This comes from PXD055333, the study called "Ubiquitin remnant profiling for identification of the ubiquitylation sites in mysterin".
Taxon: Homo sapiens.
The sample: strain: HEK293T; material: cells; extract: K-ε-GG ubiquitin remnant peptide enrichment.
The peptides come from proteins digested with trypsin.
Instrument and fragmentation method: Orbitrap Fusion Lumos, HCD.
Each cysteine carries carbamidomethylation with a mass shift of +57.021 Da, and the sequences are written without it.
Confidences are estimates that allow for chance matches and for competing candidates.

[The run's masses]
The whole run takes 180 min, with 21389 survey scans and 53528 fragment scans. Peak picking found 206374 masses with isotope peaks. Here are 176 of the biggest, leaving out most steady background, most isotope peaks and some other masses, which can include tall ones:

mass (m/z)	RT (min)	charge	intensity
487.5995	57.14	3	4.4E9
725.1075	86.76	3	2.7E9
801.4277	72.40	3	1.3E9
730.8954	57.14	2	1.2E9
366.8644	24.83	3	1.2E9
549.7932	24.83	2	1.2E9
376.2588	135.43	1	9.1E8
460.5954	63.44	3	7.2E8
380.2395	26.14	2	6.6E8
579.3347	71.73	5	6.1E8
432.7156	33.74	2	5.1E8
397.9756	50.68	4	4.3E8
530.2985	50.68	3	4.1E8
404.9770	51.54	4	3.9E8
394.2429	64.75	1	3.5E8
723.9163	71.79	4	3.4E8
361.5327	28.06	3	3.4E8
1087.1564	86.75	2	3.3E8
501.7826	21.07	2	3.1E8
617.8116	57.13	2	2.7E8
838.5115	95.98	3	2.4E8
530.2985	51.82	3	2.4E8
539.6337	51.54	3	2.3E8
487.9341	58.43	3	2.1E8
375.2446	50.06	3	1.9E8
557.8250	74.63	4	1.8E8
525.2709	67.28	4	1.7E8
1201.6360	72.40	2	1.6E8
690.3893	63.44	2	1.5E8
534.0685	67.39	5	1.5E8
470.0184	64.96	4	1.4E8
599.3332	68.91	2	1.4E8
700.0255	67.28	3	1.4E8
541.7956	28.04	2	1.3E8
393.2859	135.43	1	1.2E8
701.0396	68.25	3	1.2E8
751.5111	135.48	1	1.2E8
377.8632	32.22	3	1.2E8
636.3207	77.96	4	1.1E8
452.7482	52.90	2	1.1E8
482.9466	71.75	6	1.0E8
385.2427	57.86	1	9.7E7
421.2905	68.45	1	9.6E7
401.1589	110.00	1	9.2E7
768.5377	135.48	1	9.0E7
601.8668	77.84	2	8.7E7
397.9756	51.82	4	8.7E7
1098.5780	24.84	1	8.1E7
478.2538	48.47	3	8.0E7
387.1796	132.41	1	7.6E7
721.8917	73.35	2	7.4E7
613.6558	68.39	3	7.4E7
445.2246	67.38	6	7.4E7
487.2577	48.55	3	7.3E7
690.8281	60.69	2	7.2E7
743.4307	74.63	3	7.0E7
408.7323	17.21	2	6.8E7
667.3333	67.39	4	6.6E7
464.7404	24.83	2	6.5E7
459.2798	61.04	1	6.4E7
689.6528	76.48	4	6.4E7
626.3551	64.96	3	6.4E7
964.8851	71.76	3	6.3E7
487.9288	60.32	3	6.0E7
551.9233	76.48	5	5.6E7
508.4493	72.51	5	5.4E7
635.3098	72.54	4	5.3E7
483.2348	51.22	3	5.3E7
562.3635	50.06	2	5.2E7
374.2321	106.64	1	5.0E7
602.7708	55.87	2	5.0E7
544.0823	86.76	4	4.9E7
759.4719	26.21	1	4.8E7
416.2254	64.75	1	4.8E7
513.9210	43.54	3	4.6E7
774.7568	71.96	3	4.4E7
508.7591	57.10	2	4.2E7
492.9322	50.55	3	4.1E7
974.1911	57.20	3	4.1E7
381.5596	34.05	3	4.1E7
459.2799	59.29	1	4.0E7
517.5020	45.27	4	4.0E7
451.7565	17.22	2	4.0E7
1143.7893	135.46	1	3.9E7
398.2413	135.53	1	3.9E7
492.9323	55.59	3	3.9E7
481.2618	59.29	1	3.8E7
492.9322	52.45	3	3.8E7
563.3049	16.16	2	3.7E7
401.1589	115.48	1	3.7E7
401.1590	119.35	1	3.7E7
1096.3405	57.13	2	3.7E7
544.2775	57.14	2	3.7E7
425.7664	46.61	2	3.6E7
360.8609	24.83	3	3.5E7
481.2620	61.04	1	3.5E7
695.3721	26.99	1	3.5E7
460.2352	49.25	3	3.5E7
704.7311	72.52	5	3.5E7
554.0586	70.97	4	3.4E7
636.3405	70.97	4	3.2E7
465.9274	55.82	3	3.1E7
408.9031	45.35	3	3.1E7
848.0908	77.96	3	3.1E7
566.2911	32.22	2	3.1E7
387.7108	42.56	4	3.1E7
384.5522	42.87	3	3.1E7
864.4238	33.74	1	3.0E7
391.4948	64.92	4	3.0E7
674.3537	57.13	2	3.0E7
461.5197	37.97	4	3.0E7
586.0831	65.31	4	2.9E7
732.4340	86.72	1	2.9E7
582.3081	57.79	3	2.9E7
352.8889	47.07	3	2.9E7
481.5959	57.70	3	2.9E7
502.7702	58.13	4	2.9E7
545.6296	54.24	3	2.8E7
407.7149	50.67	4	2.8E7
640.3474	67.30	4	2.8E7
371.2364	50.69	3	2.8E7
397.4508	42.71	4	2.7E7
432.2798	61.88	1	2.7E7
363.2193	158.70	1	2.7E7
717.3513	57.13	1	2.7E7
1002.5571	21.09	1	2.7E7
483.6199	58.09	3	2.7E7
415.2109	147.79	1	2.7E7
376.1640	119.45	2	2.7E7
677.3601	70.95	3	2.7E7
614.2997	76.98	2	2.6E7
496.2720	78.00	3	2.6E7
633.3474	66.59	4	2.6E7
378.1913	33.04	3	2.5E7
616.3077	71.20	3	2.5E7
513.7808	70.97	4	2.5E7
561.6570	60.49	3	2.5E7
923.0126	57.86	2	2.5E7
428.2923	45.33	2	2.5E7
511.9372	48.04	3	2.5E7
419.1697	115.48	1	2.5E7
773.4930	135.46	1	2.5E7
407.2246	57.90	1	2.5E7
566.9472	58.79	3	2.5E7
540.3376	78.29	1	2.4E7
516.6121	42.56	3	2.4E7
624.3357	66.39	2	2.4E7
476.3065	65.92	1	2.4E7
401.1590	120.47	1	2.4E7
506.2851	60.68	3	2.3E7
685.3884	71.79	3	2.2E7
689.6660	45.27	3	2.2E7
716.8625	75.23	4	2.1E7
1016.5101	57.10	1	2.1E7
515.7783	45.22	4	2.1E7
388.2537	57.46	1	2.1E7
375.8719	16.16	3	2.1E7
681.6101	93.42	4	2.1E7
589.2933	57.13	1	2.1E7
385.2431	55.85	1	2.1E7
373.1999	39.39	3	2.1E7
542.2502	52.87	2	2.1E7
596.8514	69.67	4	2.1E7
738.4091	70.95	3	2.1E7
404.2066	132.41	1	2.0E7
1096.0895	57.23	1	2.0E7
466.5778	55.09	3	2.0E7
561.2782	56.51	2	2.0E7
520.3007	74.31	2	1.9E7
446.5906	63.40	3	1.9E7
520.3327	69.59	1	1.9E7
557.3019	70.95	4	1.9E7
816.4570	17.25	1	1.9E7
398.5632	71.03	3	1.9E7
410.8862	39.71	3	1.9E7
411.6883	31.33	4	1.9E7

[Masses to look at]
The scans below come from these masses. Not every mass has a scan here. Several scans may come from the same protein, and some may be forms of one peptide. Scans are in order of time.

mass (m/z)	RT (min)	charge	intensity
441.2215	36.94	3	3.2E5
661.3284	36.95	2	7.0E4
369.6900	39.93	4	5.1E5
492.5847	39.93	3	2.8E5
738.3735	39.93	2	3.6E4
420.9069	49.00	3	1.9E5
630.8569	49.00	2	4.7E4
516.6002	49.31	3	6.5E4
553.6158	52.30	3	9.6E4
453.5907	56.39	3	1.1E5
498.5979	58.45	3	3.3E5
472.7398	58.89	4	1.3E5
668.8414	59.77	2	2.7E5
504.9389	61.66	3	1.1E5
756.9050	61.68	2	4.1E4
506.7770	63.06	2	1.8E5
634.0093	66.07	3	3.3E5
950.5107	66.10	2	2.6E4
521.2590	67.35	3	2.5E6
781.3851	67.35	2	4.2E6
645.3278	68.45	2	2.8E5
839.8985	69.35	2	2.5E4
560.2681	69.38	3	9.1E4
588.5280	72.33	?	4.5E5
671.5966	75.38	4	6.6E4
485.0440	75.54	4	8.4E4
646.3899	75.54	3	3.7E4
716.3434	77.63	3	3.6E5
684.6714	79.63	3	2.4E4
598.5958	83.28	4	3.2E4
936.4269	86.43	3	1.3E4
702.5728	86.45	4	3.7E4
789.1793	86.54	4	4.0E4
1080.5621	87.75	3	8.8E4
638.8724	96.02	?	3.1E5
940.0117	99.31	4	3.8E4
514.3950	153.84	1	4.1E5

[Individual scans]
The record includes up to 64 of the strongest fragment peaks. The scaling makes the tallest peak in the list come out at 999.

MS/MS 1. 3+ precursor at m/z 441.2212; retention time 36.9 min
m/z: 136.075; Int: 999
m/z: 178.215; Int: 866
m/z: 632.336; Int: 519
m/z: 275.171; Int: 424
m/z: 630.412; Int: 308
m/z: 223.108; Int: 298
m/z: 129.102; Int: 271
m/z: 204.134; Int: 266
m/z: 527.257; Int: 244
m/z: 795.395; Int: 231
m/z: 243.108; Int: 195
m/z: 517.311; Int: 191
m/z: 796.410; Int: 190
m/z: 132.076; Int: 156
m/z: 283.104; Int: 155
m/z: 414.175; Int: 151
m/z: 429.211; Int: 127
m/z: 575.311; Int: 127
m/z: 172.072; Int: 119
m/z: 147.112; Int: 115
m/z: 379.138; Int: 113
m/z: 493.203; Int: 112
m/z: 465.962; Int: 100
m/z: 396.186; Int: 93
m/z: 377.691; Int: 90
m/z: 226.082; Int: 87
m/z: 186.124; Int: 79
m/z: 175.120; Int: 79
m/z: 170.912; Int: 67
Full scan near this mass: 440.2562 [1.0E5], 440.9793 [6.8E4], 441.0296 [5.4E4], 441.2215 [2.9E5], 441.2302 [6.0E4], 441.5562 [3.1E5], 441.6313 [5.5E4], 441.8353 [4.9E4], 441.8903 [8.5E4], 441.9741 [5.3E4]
Likeliest peptide: NQGNLYDK[+114.0429]AGK, probability 99%
From: Dolichyl-diphosphooligosaccharide--protein glycosyltransferase subunit STT3B (STT3B, Q8TCJ2)
Peak annotations:
129.102: y1-H2O
136.075: imm. Y
147.112: y1
172.072: int. GN
186.124: y2-H2O
204.134: y2
226.082: b2-NH3
243.108: b2
275.171: y3
283.104: b3-NH3
414.175: b4
429.211: int. DK[+114.0429]A
517.311: y4
527.257: b5
632.336: y5
795.395: y6

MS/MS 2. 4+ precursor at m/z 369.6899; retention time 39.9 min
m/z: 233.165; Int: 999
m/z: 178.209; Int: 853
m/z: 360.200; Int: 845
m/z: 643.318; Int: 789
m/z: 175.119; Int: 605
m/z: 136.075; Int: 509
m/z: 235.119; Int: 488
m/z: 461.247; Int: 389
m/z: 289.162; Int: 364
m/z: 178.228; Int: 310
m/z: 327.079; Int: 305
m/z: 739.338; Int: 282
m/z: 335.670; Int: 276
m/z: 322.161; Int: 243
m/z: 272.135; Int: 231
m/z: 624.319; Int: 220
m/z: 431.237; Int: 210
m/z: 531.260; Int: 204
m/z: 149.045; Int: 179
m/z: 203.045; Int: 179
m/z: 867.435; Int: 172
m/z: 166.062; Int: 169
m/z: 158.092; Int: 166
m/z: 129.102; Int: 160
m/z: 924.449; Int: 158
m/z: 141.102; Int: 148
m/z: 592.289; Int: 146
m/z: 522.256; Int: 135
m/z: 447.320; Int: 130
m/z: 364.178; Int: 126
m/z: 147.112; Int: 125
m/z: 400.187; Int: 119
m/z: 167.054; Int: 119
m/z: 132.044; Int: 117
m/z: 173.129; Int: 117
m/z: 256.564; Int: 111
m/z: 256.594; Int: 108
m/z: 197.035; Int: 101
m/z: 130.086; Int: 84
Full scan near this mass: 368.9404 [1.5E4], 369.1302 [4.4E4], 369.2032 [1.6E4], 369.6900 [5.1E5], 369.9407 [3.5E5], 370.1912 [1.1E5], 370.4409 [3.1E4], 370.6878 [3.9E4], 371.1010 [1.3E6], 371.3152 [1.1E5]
Likeliest peptide: FIPHK[+114.0429]DYTANR, probability 99%
From: Mini-chromosome maintenance complex-binding protein (MCMBP, Q9BTE3)
Peak annotations:
136.075: imm. Y
158.092: y1-NH3
175.119: y1
233.165: a2
235.119: int. PH
272.135: y2-NH3
289.162: y2
360.200: y3
461.247: y4
739.338: y6

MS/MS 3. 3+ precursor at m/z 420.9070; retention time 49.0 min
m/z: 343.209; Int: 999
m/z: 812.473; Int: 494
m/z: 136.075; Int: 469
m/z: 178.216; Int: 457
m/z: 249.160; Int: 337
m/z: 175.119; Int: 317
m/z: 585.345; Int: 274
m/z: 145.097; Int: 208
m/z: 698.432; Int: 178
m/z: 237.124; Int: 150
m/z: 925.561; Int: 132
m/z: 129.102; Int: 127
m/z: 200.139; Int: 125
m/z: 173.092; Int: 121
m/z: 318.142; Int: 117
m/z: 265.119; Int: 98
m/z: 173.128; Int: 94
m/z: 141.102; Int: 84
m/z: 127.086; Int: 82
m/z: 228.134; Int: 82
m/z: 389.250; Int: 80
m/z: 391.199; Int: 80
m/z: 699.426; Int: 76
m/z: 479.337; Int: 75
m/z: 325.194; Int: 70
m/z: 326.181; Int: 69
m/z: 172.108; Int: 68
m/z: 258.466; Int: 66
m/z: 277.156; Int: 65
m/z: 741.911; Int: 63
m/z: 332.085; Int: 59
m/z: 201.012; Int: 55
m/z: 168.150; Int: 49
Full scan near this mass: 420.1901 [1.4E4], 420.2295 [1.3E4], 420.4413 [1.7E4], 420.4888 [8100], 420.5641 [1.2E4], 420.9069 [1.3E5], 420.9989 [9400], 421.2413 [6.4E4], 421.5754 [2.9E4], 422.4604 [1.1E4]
Likeliest peptide: ATYINLK[+114.0429]PAR, probability 99%
From: CUE domain-containing protein 2 (CUEDC2, Q9H467)
Peak annotations:
136.075: imm. Y
145.097: a2
172.108: y3^2
173.092: b2
175.119: y1
200.139: int. IN-CO
228.134: int. IN
237.124: int. TY-CO
249.160: int. YI-CO
265.119: int. TY
277.156: int. YI
318.142: b3-H2O
326.181: y3-NH3
343.209: y3
391.199: int. YIN
585.345: y4
698.432: y5
812.473: y6
925.561: y7

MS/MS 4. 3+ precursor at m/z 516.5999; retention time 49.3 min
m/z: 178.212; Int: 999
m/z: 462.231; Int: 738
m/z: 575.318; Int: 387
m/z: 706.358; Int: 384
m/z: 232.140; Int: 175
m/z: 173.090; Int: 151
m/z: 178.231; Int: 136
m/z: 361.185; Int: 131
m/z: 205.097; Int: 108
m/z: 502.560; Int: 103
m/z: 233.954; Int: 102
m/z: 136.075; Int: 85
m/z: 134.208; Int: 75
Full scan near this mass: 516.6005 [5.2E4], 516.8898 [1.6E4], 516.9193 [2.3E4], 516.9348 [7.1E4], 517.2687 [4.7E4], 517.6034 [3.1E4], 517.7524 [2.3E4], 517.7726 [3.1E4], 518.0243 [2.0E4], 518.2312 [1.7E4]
Likeliest peptide: AEK[+114.0429]IASQMITEGR, probability 90%
From: COP9 signalosome complex subunit 4 (COPS4, Q9BT78)
Peak annotations:
173.090: a2
232.140: y2
361.185: y3
462.231: y4
575.318: y5
706.358: y6

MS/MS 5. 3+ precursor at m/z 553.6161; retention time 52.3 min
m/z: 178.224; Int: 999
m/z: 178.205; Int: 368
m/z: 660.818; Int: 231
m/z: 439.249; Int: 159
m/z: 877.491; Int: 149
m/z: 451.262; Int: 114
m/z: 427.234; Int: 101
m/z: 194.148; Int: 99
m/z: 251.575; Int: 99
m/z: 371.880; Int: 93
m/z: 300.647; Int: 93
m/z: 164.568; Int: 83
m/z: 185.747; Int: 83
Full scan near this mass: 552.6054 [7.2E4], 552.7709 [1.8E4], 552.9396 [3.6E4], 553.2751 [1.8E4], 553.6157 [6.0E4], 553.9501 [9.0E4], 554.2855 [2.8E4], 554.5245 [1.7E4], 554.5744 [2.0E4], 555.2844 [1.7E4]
Likeliest peptide: LPQPEGCPSK[+114.0429]LYR, probability 90%
From: Inactive tyrosine-protein kinase 7 (PTK7, Q13308)
Peak annotations:
439.249: y6^2
451.262: y3
660.818: y10^2
877.491: y6

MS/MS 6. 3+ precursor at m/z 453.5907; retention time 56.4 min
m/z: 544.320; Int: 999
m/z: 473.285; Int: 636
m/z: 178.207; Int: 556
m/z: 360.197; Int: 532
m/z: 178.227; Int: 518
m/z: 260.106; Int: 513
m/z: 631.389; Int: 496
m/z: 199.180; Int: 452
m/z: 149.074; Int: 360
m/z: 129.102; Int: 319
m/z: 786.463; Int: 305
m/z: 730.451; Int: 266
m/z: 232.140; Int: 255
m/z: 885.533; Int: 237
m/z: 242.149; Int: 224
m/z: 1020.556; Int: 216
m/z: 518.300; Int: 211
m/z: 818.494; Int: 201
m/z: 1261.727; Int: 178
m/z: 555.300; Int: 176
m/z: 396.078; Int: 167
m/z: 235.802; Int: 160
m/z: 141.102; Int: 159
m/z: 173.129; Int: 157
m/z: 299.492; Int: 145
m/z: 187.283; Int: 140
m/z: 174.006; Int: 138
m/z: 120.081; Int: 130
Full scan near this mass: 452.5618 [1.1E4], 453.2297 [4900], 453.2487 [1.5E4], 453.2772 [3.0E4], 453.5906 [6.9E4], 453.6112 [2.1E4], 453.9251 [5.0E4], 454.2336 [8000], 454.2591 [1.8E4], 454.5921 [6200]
Likeliest peptide: MQLTVK[+114.0429]ALQGR, probability 99%
From: Ubiquitin-like protein 4A (UBL4A, P11441)
Peak annotations:
232.140: y2
242.149: int. QL
260.106: b2
360.197: y3
473.285: y4
544.320: y5
555.300: b5-H2O
786.463: y6
885.533: y7

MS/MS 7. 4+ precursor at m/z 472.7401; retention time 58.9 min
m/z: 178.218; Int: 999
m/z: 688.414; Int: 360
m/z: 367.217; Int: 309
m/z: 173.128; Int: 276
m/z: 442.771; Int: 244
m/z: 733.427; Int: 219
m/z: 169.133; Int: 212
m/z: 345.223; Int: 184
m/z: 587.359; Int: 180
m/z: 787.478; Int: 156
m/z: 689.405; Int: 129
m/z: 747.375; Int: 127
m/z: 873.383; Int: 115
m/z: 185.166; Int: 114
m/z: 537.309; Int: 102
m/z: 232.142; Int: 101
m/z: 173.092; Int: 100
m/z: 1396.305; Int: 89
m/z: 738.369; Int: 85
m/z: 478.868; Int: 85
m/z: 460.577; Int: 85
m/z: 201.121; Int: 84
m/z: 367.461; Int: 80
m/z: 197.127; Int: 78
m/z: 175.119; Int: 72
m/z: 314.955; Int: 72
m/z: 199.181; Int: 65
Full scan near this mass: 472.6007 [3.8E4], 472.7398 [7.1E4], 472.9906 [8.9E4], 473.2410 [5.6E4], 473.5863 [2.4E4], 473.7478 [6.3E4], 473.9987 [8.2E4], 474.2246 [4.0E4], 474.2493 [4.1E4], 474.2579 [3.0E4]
Likeliest peptide: unidentified

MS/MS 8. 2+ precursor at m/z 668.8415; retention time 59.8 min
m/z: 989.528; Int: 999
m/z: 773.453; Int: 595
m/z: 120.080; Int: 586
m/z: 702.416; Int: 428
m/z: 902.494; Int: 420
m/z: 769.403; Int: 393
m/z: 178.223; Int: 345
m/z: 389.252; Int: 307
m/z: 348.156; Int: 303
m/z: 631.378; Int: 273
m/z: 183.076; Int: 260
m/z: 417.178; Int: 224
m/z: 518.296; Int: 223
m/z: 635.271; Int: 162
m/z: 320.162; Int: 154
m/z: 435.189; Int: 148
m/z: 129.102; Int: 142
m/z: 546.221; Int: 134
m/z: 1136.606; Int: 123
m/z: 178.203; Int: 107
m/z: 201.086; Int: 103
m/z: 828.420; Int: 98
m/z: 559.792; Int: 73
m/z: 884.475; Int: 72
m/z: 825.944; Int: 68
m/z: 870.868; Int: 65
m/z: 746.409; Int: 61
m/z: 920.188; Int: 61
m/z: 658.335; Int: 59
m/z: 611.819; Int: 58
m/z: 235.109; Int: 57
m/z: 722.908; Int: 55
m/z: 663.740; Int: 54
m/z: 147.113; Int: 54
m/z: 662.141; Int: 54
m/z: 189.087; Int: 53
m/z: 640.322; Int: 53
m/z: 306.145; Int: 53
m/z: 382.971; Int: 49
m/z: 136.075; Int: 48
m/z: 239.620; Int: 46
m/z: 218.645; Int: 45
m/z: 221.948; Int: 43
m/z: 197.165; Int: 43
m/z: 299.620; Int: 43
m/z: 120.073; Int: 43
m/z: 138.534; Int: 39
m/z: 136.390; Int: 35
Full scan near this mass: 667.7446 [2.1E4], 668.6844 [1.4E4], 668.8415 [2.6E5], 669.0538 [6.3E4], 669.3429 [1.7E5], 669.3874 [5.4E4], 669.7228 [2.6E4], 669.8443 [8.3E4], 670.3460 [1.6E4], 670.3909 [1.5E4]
Likeliest peptide: [+42.0106]-SAFSEAALEK[+114.0429]K, probability 99%
From: Regulation of nuclear pre-mRNA domain-containing protein 1A (RPRD1A, Q96P16)
Peak annotations:
120.080: imm. F
129.102: y1-H2O
147.113: y1
183.076: b2-H2O
201.086: b2
235.109: int. FS
306.145: int. AFS
320.162: a3
348.156: b3
389.252: y2
417.178: b4-H2O
435.189: b4
518.296: y3
546.221: b5-H2O
559.792: y9-H2O^2
631.378: y4
635.271: b6
702.416: y5
773.453: y6
884.475: y7-H2O
902.494: y7
989.528: y8
1136.606: y9

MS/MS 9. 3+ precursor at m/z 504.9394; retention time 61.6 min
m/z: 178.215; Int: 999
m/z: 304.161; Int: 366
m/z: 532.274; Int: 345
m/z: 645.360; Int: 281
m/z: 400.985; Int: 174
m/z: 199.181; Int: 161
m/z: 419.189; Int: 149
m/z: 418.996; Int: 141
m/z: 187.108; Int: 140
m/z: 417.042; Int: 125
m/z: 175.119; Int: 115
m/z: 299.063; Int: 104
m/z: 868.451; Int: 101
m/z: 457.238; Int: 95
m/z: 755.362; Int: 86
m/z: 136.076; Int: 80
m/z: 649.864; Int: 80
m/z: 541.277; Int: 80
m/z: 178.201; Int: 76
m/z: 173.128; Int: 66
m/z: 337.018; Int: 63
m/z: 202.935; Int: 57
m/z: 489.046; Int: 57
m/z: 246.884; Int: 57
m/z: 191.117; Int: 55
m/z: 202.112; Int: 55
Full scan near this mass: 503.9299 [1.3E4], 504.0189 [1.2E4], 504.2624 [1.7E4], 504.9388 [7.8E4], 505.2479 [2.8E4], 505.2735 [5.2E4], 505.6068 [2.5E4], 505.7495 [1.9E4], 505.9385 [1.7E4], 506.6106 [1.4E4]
Likeliest peptide: DVK[+114.0429]PSNILLDER, probability 99%
From: Dual specificity mitogen-activated protein kinase kinase 7 (MAP2K7, O14733)
Peak annotations:
175.119: y1
187.108: a2
304.161: y2
419.189: y3
457.238: b3
532.274: y4
645.360: y5
649.864: y10^2
755.362: b6
868.451: b7

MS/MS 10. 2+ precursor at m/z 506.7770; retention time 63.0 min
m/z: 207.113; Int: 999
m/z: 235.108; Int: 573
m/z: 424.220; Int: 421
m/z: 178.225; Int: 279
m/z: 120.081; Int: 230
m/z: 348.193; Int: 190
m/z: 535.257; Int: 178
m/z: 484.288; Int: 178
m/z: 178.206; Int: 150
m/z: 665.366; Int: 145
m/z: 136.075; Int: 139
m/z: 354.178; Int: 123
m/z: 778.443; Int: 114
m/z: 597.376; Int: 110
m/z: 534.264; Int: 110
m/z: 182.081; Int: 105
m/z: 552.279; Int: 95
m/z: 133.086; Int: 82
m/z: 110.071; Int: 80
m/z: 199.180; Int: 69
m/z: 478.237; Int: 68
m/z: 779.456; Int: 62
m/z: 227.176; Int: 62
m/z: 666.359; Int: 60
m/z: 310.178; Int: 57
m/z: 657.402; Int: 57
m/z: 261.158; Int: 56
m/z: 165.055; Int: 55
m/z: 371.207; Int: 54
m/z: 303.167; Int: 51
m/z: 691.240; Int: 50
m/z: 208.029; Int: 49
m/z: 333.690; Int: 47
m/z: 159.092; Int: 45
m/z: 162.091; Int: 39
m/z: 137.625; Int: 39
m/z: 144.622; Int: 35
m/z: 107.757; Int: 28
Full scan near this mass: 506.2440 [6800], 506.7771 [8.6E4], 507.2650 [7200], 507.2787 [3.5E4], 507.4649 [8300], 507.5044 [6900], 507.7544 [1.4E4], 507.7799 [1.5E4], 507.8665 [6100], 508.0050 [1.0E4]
Likeliest peptide: SFILQK[+114.0429]Y, probability 99%
From: CUE domain-containing protein 2 (CUEDC2, Q9H467)
Peak annotations:
120.081: imm. F
136.075: imm. Y
182.081: y1
199.180: int. IL-CO
207.113: a2
227.176: int. IL
235.108: b2
348.193: b3
371.207: int. QK[+114.0429]
424.220: y2
484.288: int. LQK[+114.0429]
534.264: y3-H2O
535.257: y3-NH3
552.279: y3
597.376: int. ILQK[+114.0429]
665.366: y4
778.443: y5

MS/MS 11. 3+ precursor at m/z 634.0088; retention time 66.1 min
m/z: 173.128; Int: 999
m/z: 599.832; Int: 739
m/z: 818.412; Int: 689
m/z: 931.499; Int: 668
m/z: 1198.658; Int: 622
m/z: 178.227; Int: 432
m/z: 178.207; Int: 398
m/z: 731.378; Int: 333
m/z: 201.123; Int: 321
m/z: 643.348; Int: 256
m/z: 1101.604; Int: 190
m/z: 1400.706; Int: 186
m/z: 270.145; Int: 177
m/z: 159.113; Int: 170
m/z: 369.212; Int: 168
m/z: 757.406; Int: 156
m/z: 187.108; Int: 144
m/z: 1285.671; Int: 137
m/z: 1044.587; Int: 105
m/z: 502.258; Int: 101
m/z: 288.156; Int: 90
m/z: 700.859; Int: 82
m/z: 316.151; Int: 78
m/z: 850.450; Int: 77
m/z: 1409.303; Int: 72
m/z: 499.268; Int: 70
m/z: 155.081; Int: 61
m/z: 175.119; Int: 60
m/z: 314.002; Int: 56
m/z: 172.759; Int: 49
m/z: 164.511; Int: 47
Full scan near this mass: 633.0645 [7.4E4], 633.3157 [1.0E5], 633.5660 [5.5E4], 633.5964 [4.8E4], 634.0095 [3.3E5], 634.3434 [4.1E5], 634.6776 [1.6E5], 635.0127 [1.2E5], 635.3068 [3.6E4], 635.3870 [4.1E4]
Likeliest peptide: SISVIDSPGILSGEK[+114.0429]QR, probability 99%
From: EH domain-containing protein 4 (EHD4, Q9H223)
Peak annotations:
155.081: int. PG
159.113: int. SV-CO
173.128: a2
175.119: y1
187.108: int. SV
201.123: b2
270.145: b3-H2O
288.156: b3
316.151: int. IDS
369.212: b4-H2O
599.832: y10^2
643.348: y11^2
700.859: y12^2
731.378: y5
757.406: y13^2
818.412: y6
850.450: y15^2
931.499: y7
1044.587: y8
1101.604: y9
1198.658: y10
1285.671: y11
1400.706: y12

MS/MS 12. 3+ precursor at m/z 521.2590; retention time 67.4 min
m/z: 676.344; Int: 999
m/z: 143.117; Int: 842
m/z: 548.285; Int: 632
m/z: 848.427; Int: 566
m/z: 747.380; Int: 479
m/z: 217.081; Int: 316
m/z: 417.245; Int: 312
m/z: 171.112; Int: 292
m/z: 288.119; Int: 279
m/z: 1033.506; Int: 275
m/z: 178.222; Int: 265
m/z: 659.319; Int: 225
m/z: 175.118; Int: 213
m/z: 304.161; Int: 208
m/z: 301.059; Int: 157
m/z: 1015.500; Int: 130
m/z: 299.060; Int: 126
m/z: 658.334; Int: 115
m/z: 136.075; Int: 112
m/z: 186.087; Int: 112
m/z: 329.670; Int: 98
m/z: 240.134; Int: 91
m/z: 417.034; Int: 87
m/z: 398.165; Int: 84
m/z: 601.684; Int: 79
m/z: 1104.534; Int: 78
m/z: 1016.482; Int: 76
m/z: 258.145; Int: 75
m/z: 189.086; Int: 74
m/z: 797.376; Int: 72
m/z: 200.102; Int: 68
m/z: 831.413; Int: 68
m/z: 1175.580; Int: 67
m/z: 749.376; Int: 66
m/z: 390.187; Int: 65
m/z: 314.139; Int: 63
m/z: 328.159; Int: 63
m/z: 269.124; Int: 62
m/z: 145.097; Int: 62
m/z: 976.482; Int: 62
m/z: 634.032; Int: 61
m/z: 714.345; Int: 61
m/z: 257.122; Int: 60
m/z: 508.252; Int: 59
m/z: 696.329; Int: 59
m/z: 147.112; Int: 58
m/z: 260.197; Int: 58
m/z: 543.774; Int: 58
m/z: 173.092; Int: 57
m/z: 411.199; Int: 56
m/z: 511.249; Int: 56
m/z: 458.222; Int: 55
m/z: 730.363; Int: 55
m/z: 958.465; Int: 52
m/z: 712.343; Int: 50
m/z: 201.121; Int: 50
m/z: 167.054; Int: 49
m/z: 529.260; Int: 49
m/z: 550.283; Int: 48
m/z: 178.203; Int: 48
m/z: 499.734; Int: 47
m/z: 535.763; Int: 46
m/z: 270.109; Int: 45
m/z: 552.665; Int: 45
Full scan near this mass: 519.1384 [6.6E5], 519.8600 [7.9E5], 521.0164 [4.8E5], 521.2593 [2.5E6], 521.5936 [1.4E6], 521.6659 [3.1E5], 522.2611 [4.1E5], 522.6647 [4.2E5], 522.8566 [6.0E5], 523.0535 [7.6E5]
Likeliest peptide: GLSEAAGQTAQMLER, probability 99%
From: Chromosome-associated kinesin KIF4A (KIF4A, O95239)
Peak annotations:
143.117: a2
145.097: int. TA-CO
171.112: b2
173.092: int. TA
175.118: y1
186.087: int. GQ
189.086: int. SE-CO
200.102: int. AQ
201.121: int. LS
217.081: int. SE
240.134: b3-H2O
257.122: int. AGQ
258.145: b3
270.109: int. SEA-H2O
288.119: int. SEA
304.161: y2
328.159: int. AAGQ
329.670: y5-H2O^2
417.245: y3
458.222: b5
508.252: y9-H2O^2
511.249: b6-H2O
529.260: b6
543.774: y10-H2O^2
548.285: y4
658.334: y5-H2O
659.319: y5-NH3
676.344: y5
696.329: y13^2
714.345: b8
747.380: y6
797.376: b9-H2O
848.427: y7
958.465: y8-H2O
976.482: y8
1015.500: y9-H2O
1016.482: y9-NH3
1033.506: y9
1104.534: y10
1175.580: y11

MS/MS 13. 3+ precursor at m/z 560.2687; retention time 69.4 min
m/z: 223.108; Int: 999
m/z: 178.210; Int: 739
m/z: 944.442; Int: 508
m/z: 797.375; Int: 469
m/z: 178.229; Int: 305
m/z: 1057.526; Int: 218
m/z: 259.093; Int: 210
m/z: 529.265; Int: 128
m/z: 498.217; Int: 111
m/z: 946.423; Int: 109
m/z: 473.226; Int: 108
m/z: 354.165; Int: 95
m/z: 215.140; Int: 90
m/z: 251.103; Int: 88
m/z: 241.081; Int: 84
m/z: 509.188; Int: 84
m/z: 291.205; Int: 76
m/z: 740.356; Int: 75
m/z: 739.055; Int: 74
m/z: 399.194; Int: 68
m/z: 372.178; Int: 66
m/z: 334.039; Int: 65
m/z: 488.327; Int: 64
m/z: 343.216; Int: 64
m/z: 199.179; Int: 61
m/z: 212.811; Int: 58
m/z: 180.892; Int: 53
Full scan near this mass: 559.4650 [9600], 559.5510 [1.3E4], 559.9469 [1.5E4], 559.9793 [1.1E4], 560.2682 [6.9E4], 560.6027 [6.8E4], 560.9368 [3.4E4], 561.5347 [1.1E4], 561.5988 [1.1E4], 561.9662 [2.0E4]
Likeliest peptide: SYEEIIFGK[+114.0429]YCR, probability 99%
From: Transcription factor HIVEP2 (HIVEP2, P31629)
Peak annotations:
223.108: a2
241.081: int. EE-H2O
251.103: b2
259.093: int. EE
354.165: int. EEI-H2O
372.178: int. EEI
399.194: y5^2
498.217: y3
509.188: b4
529.265: y7^2
740.356: y4
797.375: y5
944.442: y6
1057.526: y7

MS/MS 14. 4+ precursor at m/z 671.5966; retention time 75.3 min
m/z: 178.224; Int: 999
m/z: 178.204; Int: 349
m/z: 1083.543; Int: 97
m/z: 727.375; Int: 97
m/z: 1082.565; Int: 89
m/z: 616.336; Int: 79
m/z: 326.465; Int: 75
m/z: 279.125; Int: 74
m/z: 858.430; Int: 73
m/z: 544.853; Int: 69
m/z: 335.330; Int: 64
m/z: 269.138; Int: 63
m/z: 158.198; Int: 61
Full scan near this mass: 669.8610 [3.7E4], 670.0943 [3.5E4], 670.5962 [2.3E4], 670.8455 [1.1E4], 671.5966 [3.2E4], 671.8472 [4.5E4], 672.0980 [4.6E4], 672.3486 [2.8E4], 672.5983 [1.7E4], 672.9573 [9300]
Likeliest peptide: LQK[+114.0429]EQNLNMQLFSEIHNLQNK, probability 60%
From: CDK5 regulatory subunit-associated protein 2 (CDK5RAP2, Q96SN8), if the peptide is right
Peak annotations:
616.336: y5
727.375: y12-NH3^2
858.430: y14^2
1082.565: b8

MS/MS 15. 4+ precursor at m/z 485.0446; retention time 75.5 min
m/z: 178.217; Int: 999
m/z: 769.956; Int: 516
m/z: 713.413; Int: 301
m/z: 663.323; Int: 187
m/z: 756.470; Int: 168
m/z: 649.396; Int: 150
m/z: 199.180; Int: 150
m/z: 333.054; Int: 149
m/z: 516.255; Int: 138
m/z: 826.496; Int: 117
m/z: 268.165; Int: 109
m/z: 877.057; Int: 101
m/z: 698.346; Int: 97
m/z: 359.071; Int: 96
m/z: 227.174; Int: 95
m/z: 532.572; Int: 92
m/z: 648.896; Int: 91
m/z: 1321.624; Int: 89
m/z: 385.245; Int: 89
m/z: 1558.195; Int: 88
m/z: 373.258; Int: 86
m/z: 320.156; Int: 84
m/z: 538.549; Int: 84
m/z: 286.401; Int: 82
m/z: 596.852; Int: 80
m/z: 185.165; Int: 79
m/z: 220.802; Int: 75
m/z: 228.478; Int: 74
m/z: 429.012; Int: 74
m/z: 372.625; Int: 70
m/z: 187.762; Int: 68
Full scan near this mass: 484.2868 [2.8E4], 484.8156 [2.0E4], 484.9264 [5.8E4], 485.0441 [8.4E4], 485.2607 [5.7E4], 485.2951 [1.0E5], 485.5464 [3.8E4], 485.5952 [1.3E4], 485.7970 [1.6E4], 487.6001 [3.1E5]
Likeliest peptide: ATLLLESRPDLLK[+114.0429]VVR, probability 90%
From: CDK5 regulatory subunit-associated protein 2 (CDK5RAP2, Q96SN8)
Peak annotations:
268.165: b3-H2O
373.258: y3
648.896: y10^2
713.413: y11^2
769.956: y12^2
826.496: y13^2

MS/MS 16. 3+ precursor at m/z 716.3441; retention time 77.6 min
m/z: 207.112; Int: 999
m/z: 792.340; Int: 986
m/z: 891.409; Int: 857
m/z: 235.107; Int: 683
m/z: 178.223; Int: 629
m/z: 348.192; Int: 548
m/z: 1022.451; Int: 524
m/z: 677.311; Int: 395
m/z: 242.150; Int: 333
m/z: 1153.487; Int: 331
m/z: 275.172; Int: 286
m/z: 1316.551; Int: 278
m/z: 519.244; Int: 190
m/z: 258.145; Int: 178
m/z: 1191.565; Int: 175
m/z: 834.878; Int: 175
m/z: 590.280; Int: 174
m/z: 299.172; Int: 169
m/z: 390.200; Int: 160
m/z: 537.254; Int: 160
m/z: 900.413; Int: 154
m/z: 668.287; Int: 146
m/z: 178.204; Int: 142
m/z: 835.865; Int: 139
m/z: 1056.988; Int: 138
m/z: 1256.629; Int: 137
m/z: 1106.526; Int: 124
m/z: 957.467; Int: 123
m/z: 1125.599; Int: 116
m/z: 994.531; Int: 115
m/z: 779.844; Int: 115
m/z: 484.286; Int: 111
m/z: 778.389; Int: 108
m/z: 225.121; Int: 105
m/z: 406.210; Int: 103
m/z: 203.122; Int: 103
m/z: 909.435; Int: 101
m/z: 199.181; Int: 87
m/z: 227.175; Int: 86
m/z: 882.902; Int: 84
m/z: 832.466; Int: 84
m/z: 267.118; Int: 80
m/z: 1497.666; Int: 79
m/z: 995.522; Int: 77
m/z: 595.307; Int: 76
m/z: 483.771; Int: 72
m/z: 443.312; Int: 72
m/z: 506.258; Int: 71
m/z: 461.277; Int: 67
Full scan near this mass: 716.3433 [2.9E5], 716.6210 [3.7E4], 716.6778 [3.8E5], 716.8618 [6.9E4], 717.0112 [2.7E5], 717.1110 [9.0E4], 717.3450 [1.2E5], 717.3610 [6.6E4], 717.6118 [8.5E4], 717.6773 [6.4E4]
Relative to scan 10, the neutral mass is about 1134.47 Da heavier. Recurring here: scan 10's b2 and b3. Shifted by that mass: that scan's y1 to 1316.551 (y11 here).
Likeliest peptide: SFILQK[+114.0429]YMMVDSAEDQK, probability 99%
From: CUE domain-containing protein 2 (CUEDC2, Q9H467)
Peak annotations:
199.181: int. IL-CO
207.112: a2
227.175: int. IL
235.107: b2
242.150: int. LQ
258.145: y2-NH3
275.172: y2
348.192: b3
390.200: y3
406.210: int. K[+114.0429]Y
461.277: b4
484.286: int. LQK[+114.0429]
519.244: y4
537.254: int. K[+114.0429]YM
590.280: y5
668.287: int. K[+114.0429]YMM
677.311: y6
779.844: y12^2
792.340: y7
834.878: y13-H2O^2
891.409: y8
900.413: y14^2
994.531: b7
1022.451: y9
1153.487: y10
1256.629: b9
1316.551: y11

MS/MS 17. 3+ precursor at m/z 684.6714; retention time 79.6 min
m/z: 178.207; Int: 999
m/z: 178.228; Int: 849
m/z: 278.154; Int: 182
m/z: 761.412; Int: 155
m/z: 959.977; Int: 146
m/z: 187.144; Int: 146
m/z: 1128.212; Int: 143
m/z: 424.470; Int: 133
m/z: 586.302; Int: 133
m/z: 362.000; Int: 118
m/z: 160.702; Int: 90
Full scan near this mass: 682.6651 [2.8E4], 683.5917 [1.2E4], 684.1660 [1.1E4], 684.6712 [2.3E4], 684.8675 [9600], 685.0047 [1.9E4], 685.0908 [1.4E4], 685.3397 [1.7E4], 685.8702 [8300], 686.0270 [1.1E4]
Likeliest peptide: SM[+15.9949]ESIEIDQK[+114.0429]LQEIMK, probability 60%
From: Dual specificity mitogen-activated protein kinase kinase 7 (MAP2K7, O14733), if the peptide is right
Peak annotations:
278.154: y2
761.412: y6

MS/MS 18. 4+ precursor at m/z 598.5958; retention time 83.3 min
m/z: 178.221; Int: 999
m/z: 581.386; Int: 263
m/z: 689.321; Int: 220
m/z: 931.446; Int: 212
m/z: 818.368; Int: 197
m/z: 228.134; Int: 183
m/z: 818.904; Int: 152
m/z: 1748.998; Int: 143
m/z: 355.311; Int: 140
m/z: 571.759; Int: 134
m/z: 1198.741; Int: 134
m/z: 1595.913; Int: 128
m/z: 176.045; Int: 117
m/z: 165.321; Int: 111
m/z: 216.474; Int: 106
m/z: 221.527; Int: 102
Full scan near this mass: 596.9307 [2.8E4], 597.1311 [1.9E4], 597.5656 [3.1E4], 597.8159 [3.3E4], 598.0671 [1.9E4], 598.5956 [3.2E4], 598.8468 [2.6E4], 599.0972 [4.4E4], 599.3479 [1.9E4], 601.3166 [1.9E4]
Likeliest peptide: LNLVVKPLEK[+114.0429]VLLEEGEAQR, probability 35% / LNLVVK[+114.0429]PLEKVLLEEGEAQR, probability 25%
From: Ubiquitin-like protein 4A (UBL4A, P11441), if the peptide is right
Peak annotations under the best match:
228.134: b2
689.321: y6
818.368: y7
931.446: y8

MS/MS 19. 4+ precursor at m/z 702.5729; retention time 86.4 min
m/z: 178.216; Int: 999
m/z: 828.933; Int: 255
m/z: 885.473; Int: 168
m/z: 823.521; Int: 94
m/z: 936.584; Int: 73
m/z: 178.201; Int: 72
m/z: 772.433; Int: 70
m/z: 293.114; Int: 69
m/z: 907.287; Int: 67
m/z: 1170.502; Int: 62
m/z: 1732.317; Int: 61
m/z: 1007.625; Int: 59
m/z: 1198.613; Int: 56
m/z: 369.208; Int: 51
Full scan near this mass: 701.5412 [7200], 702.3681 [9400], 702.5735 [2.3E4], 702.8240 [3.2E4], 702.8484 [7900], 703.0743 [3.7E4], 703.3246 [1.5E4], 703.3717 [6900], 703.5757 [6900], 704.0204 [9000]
Likeliest peptide: LADCDCDGMLDEEEFALAK[+114.0429]HLIK, probability 85%
From: EH domain-containing protein 4 (EHD4, Q9H223)
Peak annotations:
823.521: y6
828.933: y13^2
885.473: y14^2
907.287: b8
936.584: y7
1007.625: y8

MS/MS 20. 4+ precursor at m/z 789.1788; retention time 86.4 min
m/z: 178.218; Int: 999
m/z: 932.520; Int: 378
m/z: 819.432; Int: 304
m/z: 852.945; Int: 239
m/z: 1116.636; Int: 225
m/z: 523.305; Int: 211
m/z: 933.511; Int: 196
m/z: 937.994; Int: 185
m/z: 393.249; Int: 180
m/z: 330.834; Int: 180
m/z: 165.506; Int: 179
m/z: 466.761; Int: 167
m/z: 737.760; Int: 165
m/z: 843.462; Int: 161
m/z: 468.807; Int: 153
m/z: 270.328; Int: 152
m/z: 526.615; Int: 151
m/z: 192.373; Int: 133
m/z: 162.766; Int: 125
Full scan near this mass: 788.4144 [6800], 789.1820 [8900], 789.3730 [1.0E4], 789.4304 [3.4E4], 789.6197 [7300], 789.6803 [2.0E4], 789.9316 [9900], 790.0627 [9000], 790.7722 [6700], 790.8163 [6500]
Likeliest peptide: LIHEPSAALLAYGIGQDSPTGK[+114.0429]SNILVFK, probability 90%
From: Heat shock 70 kDa protein 14 (HSPA14, Q0VDF9)
Peak annotations:
393.249: y3
466.761: b9^2
523.305: b10^2
819.432: b8
852.945: y15^2
932.520: b9
937.994: y17^2
1116.636: b11

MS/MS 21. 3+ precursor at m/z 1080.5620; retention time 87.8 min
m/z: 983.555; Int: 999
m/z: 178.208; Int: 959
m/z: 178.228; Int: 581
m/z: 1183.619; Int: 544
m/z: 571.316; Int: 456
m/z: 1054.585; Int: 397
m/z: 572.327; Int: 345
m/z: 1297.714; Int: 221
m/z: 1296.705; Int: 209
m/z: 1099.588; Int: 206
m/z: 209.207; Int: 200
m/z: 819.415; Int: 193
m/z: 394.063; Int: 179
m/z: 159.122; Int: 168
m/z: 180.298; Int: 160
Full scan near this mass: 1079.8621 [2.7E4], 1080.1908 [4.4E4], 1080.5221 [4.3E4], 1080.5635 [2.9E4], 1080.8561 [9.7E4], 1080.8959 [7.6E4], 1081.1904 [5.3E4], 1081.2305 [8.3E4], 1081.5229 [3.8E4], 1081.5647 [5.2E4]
Likeliest peptide: NEGK[+114.0429]LYPANFQGSNPVLLEAPVDSSPLIR, probability 60%
From: Transcription factor HIVEP2 (HIVEP2, P31629), if the peptide is right
Peak annotations:
819.415: b6
983.555: y9
1054.585: y10
1183.619: y11
1296.705: y12
1297.714: y12 iso1

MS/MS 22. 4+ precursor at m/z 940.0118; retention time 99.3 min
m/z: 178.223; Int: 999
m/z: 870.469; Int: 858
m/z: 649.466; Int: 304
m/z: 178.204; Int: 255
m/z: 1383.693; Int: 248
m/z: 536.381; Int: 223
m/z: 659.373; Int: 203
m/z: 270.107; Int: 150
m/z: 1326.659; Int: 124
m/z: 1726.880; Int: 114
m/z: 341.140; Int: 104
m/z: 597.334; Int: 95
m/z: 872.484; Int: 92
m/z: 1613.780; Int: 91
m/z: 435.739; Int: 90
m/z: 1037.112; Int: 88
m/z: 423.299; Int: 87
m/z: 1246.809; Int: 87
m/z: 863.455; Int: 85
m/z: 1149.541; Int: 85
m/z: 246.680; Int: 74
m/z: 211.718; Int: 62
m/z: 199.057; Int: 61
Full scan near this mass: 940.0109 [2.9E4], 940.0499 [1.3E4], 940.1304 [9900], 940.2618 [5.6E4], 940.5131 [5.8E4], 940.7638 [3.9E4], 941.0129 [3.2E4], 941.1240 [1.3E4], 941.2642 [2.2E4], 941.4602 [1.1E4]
Likeliest peptide: VPILIIPK[+114.0429]SGIPLPNESSQYIGPDMLPNPSLNTK, probability 60%
From: Transcription factor HIVEP2 (HIVEP2, P31629), if the peptide is right
Peak annotations:
270.107: int. GPD
423.299: b4
435.739: y8^2
536.381: b5
597.334: int. PK[+114.0429]SGI
649.466: b6
659.373: y6
870.469: y8
1326.659: y12
1383.693: y13

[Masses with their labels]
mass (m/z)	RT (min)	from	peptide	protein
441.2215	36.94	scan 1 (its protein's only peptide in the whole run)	NQGNLYDK[+114.0429]AGK	STT3B (rests on one peptide)
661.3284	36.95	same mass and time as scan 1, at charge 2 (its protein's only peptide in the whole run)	NQGNLYDK[+114.0429]AGK	STT3B (rests on one peptide)
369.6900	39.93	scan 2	FIPHK[+114.0429]DYTANR	MCMBP
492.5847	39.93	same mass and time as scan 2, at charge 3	FIPHK[+114.0429]DYTANR	MCMBP
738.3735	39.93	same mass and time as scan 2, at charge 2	FIPHK[+114.0429]DYTANR	MCMBP
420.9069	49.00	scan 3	ATYINLK[+114.0429]PAR	CUEDC2
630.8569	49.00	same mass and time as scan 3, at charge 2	ATYINLK[+114.0429]PAR	CUEDC2
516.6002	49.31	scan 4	AEK[+114.0429]IASQMITEGR	COPS4
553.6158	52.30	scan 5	LPQPEGCPSK[+114.0429]LYR	PTK7
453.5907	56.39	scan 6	MQLTVK[+114.0429]ALQGR	UBL4A
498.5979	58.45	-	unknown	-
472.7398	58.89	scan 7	unknown	-
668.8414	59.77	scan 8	[+42.0106]-SAFSEAALEK[+114.0429]K	RPRD1A
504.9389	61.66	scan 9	DVK[+114.0429]PSNILLDER	MAP2K7
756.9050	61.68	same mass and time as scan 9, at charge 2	DVK[+114.0429]PSNILLDER	MAP2K7
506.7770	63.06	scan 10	SFILQK[+114.0429]Y	CUEDC2
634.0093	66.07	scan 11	SISVIDSPGILSGEK[+114.0429]QR	EHD4
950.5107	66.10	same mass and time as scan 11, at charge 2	SISVIDSPGILSGEK[+114.0429]QR	EHD4
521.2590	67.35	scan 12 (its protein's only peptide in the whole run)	GLSEAAGQTAQMLER	KIF4A (rests on one peptide)
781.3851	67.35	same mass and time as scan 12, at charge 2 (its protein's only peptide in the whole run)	GLSEAAGQTAQMLER	KIF4A (rests on one peptide)
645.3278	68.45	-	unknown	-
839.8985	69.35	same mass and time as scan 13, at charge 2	SYEEIIFGK[+114.0429]YCR	HIVEP2
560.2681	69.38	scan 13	SYEEIIFGK[+114.0429]YCR	HIVEP2
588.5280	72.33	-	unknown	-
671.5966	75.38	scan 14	LQK[+114.0429]EQNLNMQLFSEIHNLQNK (uncertain)	CDK5RAP2, if the peptide is right
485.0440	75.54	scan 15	ATLLLESRPDLLK[+114.0429]VVR	CDK5RAP2
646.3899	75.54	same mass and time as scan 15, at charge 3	ATLLLESRPDLLK[+114.0429]VVR	CDK5RAP2
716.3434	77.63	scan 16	SFILQK[+114.0429]YMMVDSAEDQK	CUEDC2
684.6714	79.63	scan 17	SM[+15.9949]ESIEIDQK[+114.0429]LQEIMK (uncertain)	MAP2K7, if the peptide is right
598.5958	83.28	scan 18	LNLVVKPLEK[+114.0429]VLLEEGEAQR (only a guess)	UBL4A, if the peptide is right
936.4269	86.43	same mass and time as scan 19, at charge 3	LADCDCDGMLDEEEFALAK[+114.0429]HLIK	EHD4
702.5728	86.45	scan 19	LADCDCDGMLDEEEFALAK[+114.0429]HLIK	EHD4
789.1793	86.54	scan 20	LIHEPSAALLAYGIGQDSPTGK[+114.0429]SNILVFK	HSPA14
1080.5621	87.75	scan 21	NEGK[+114.0429]LYPANFQGSNPVLLEAPVDSSPLIR (uncertain)	HIVEP2, if the peptide is right
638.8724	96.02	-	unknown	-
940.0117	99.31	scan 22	VPILIIPK[+114.0429]SGIPLPNESSQYIGPDMLPNPSLNTK (uncertain)	HIVEP2, if the peptide is right
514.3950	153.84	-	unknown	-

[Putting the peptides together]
- Scans 3, 10 and 16: 3 peptides of CUE domain-containing protein 2 (CUEDC2, Q9H467). These scans cover residues 214-230 and 273-282 of its 287 residues.
- Scans 11 and 19: 2 peptides of EH domain-containing protein 4 (EHD4, Q9H223). These scans cover residues 151-167 and 490-512 of its 541 residues.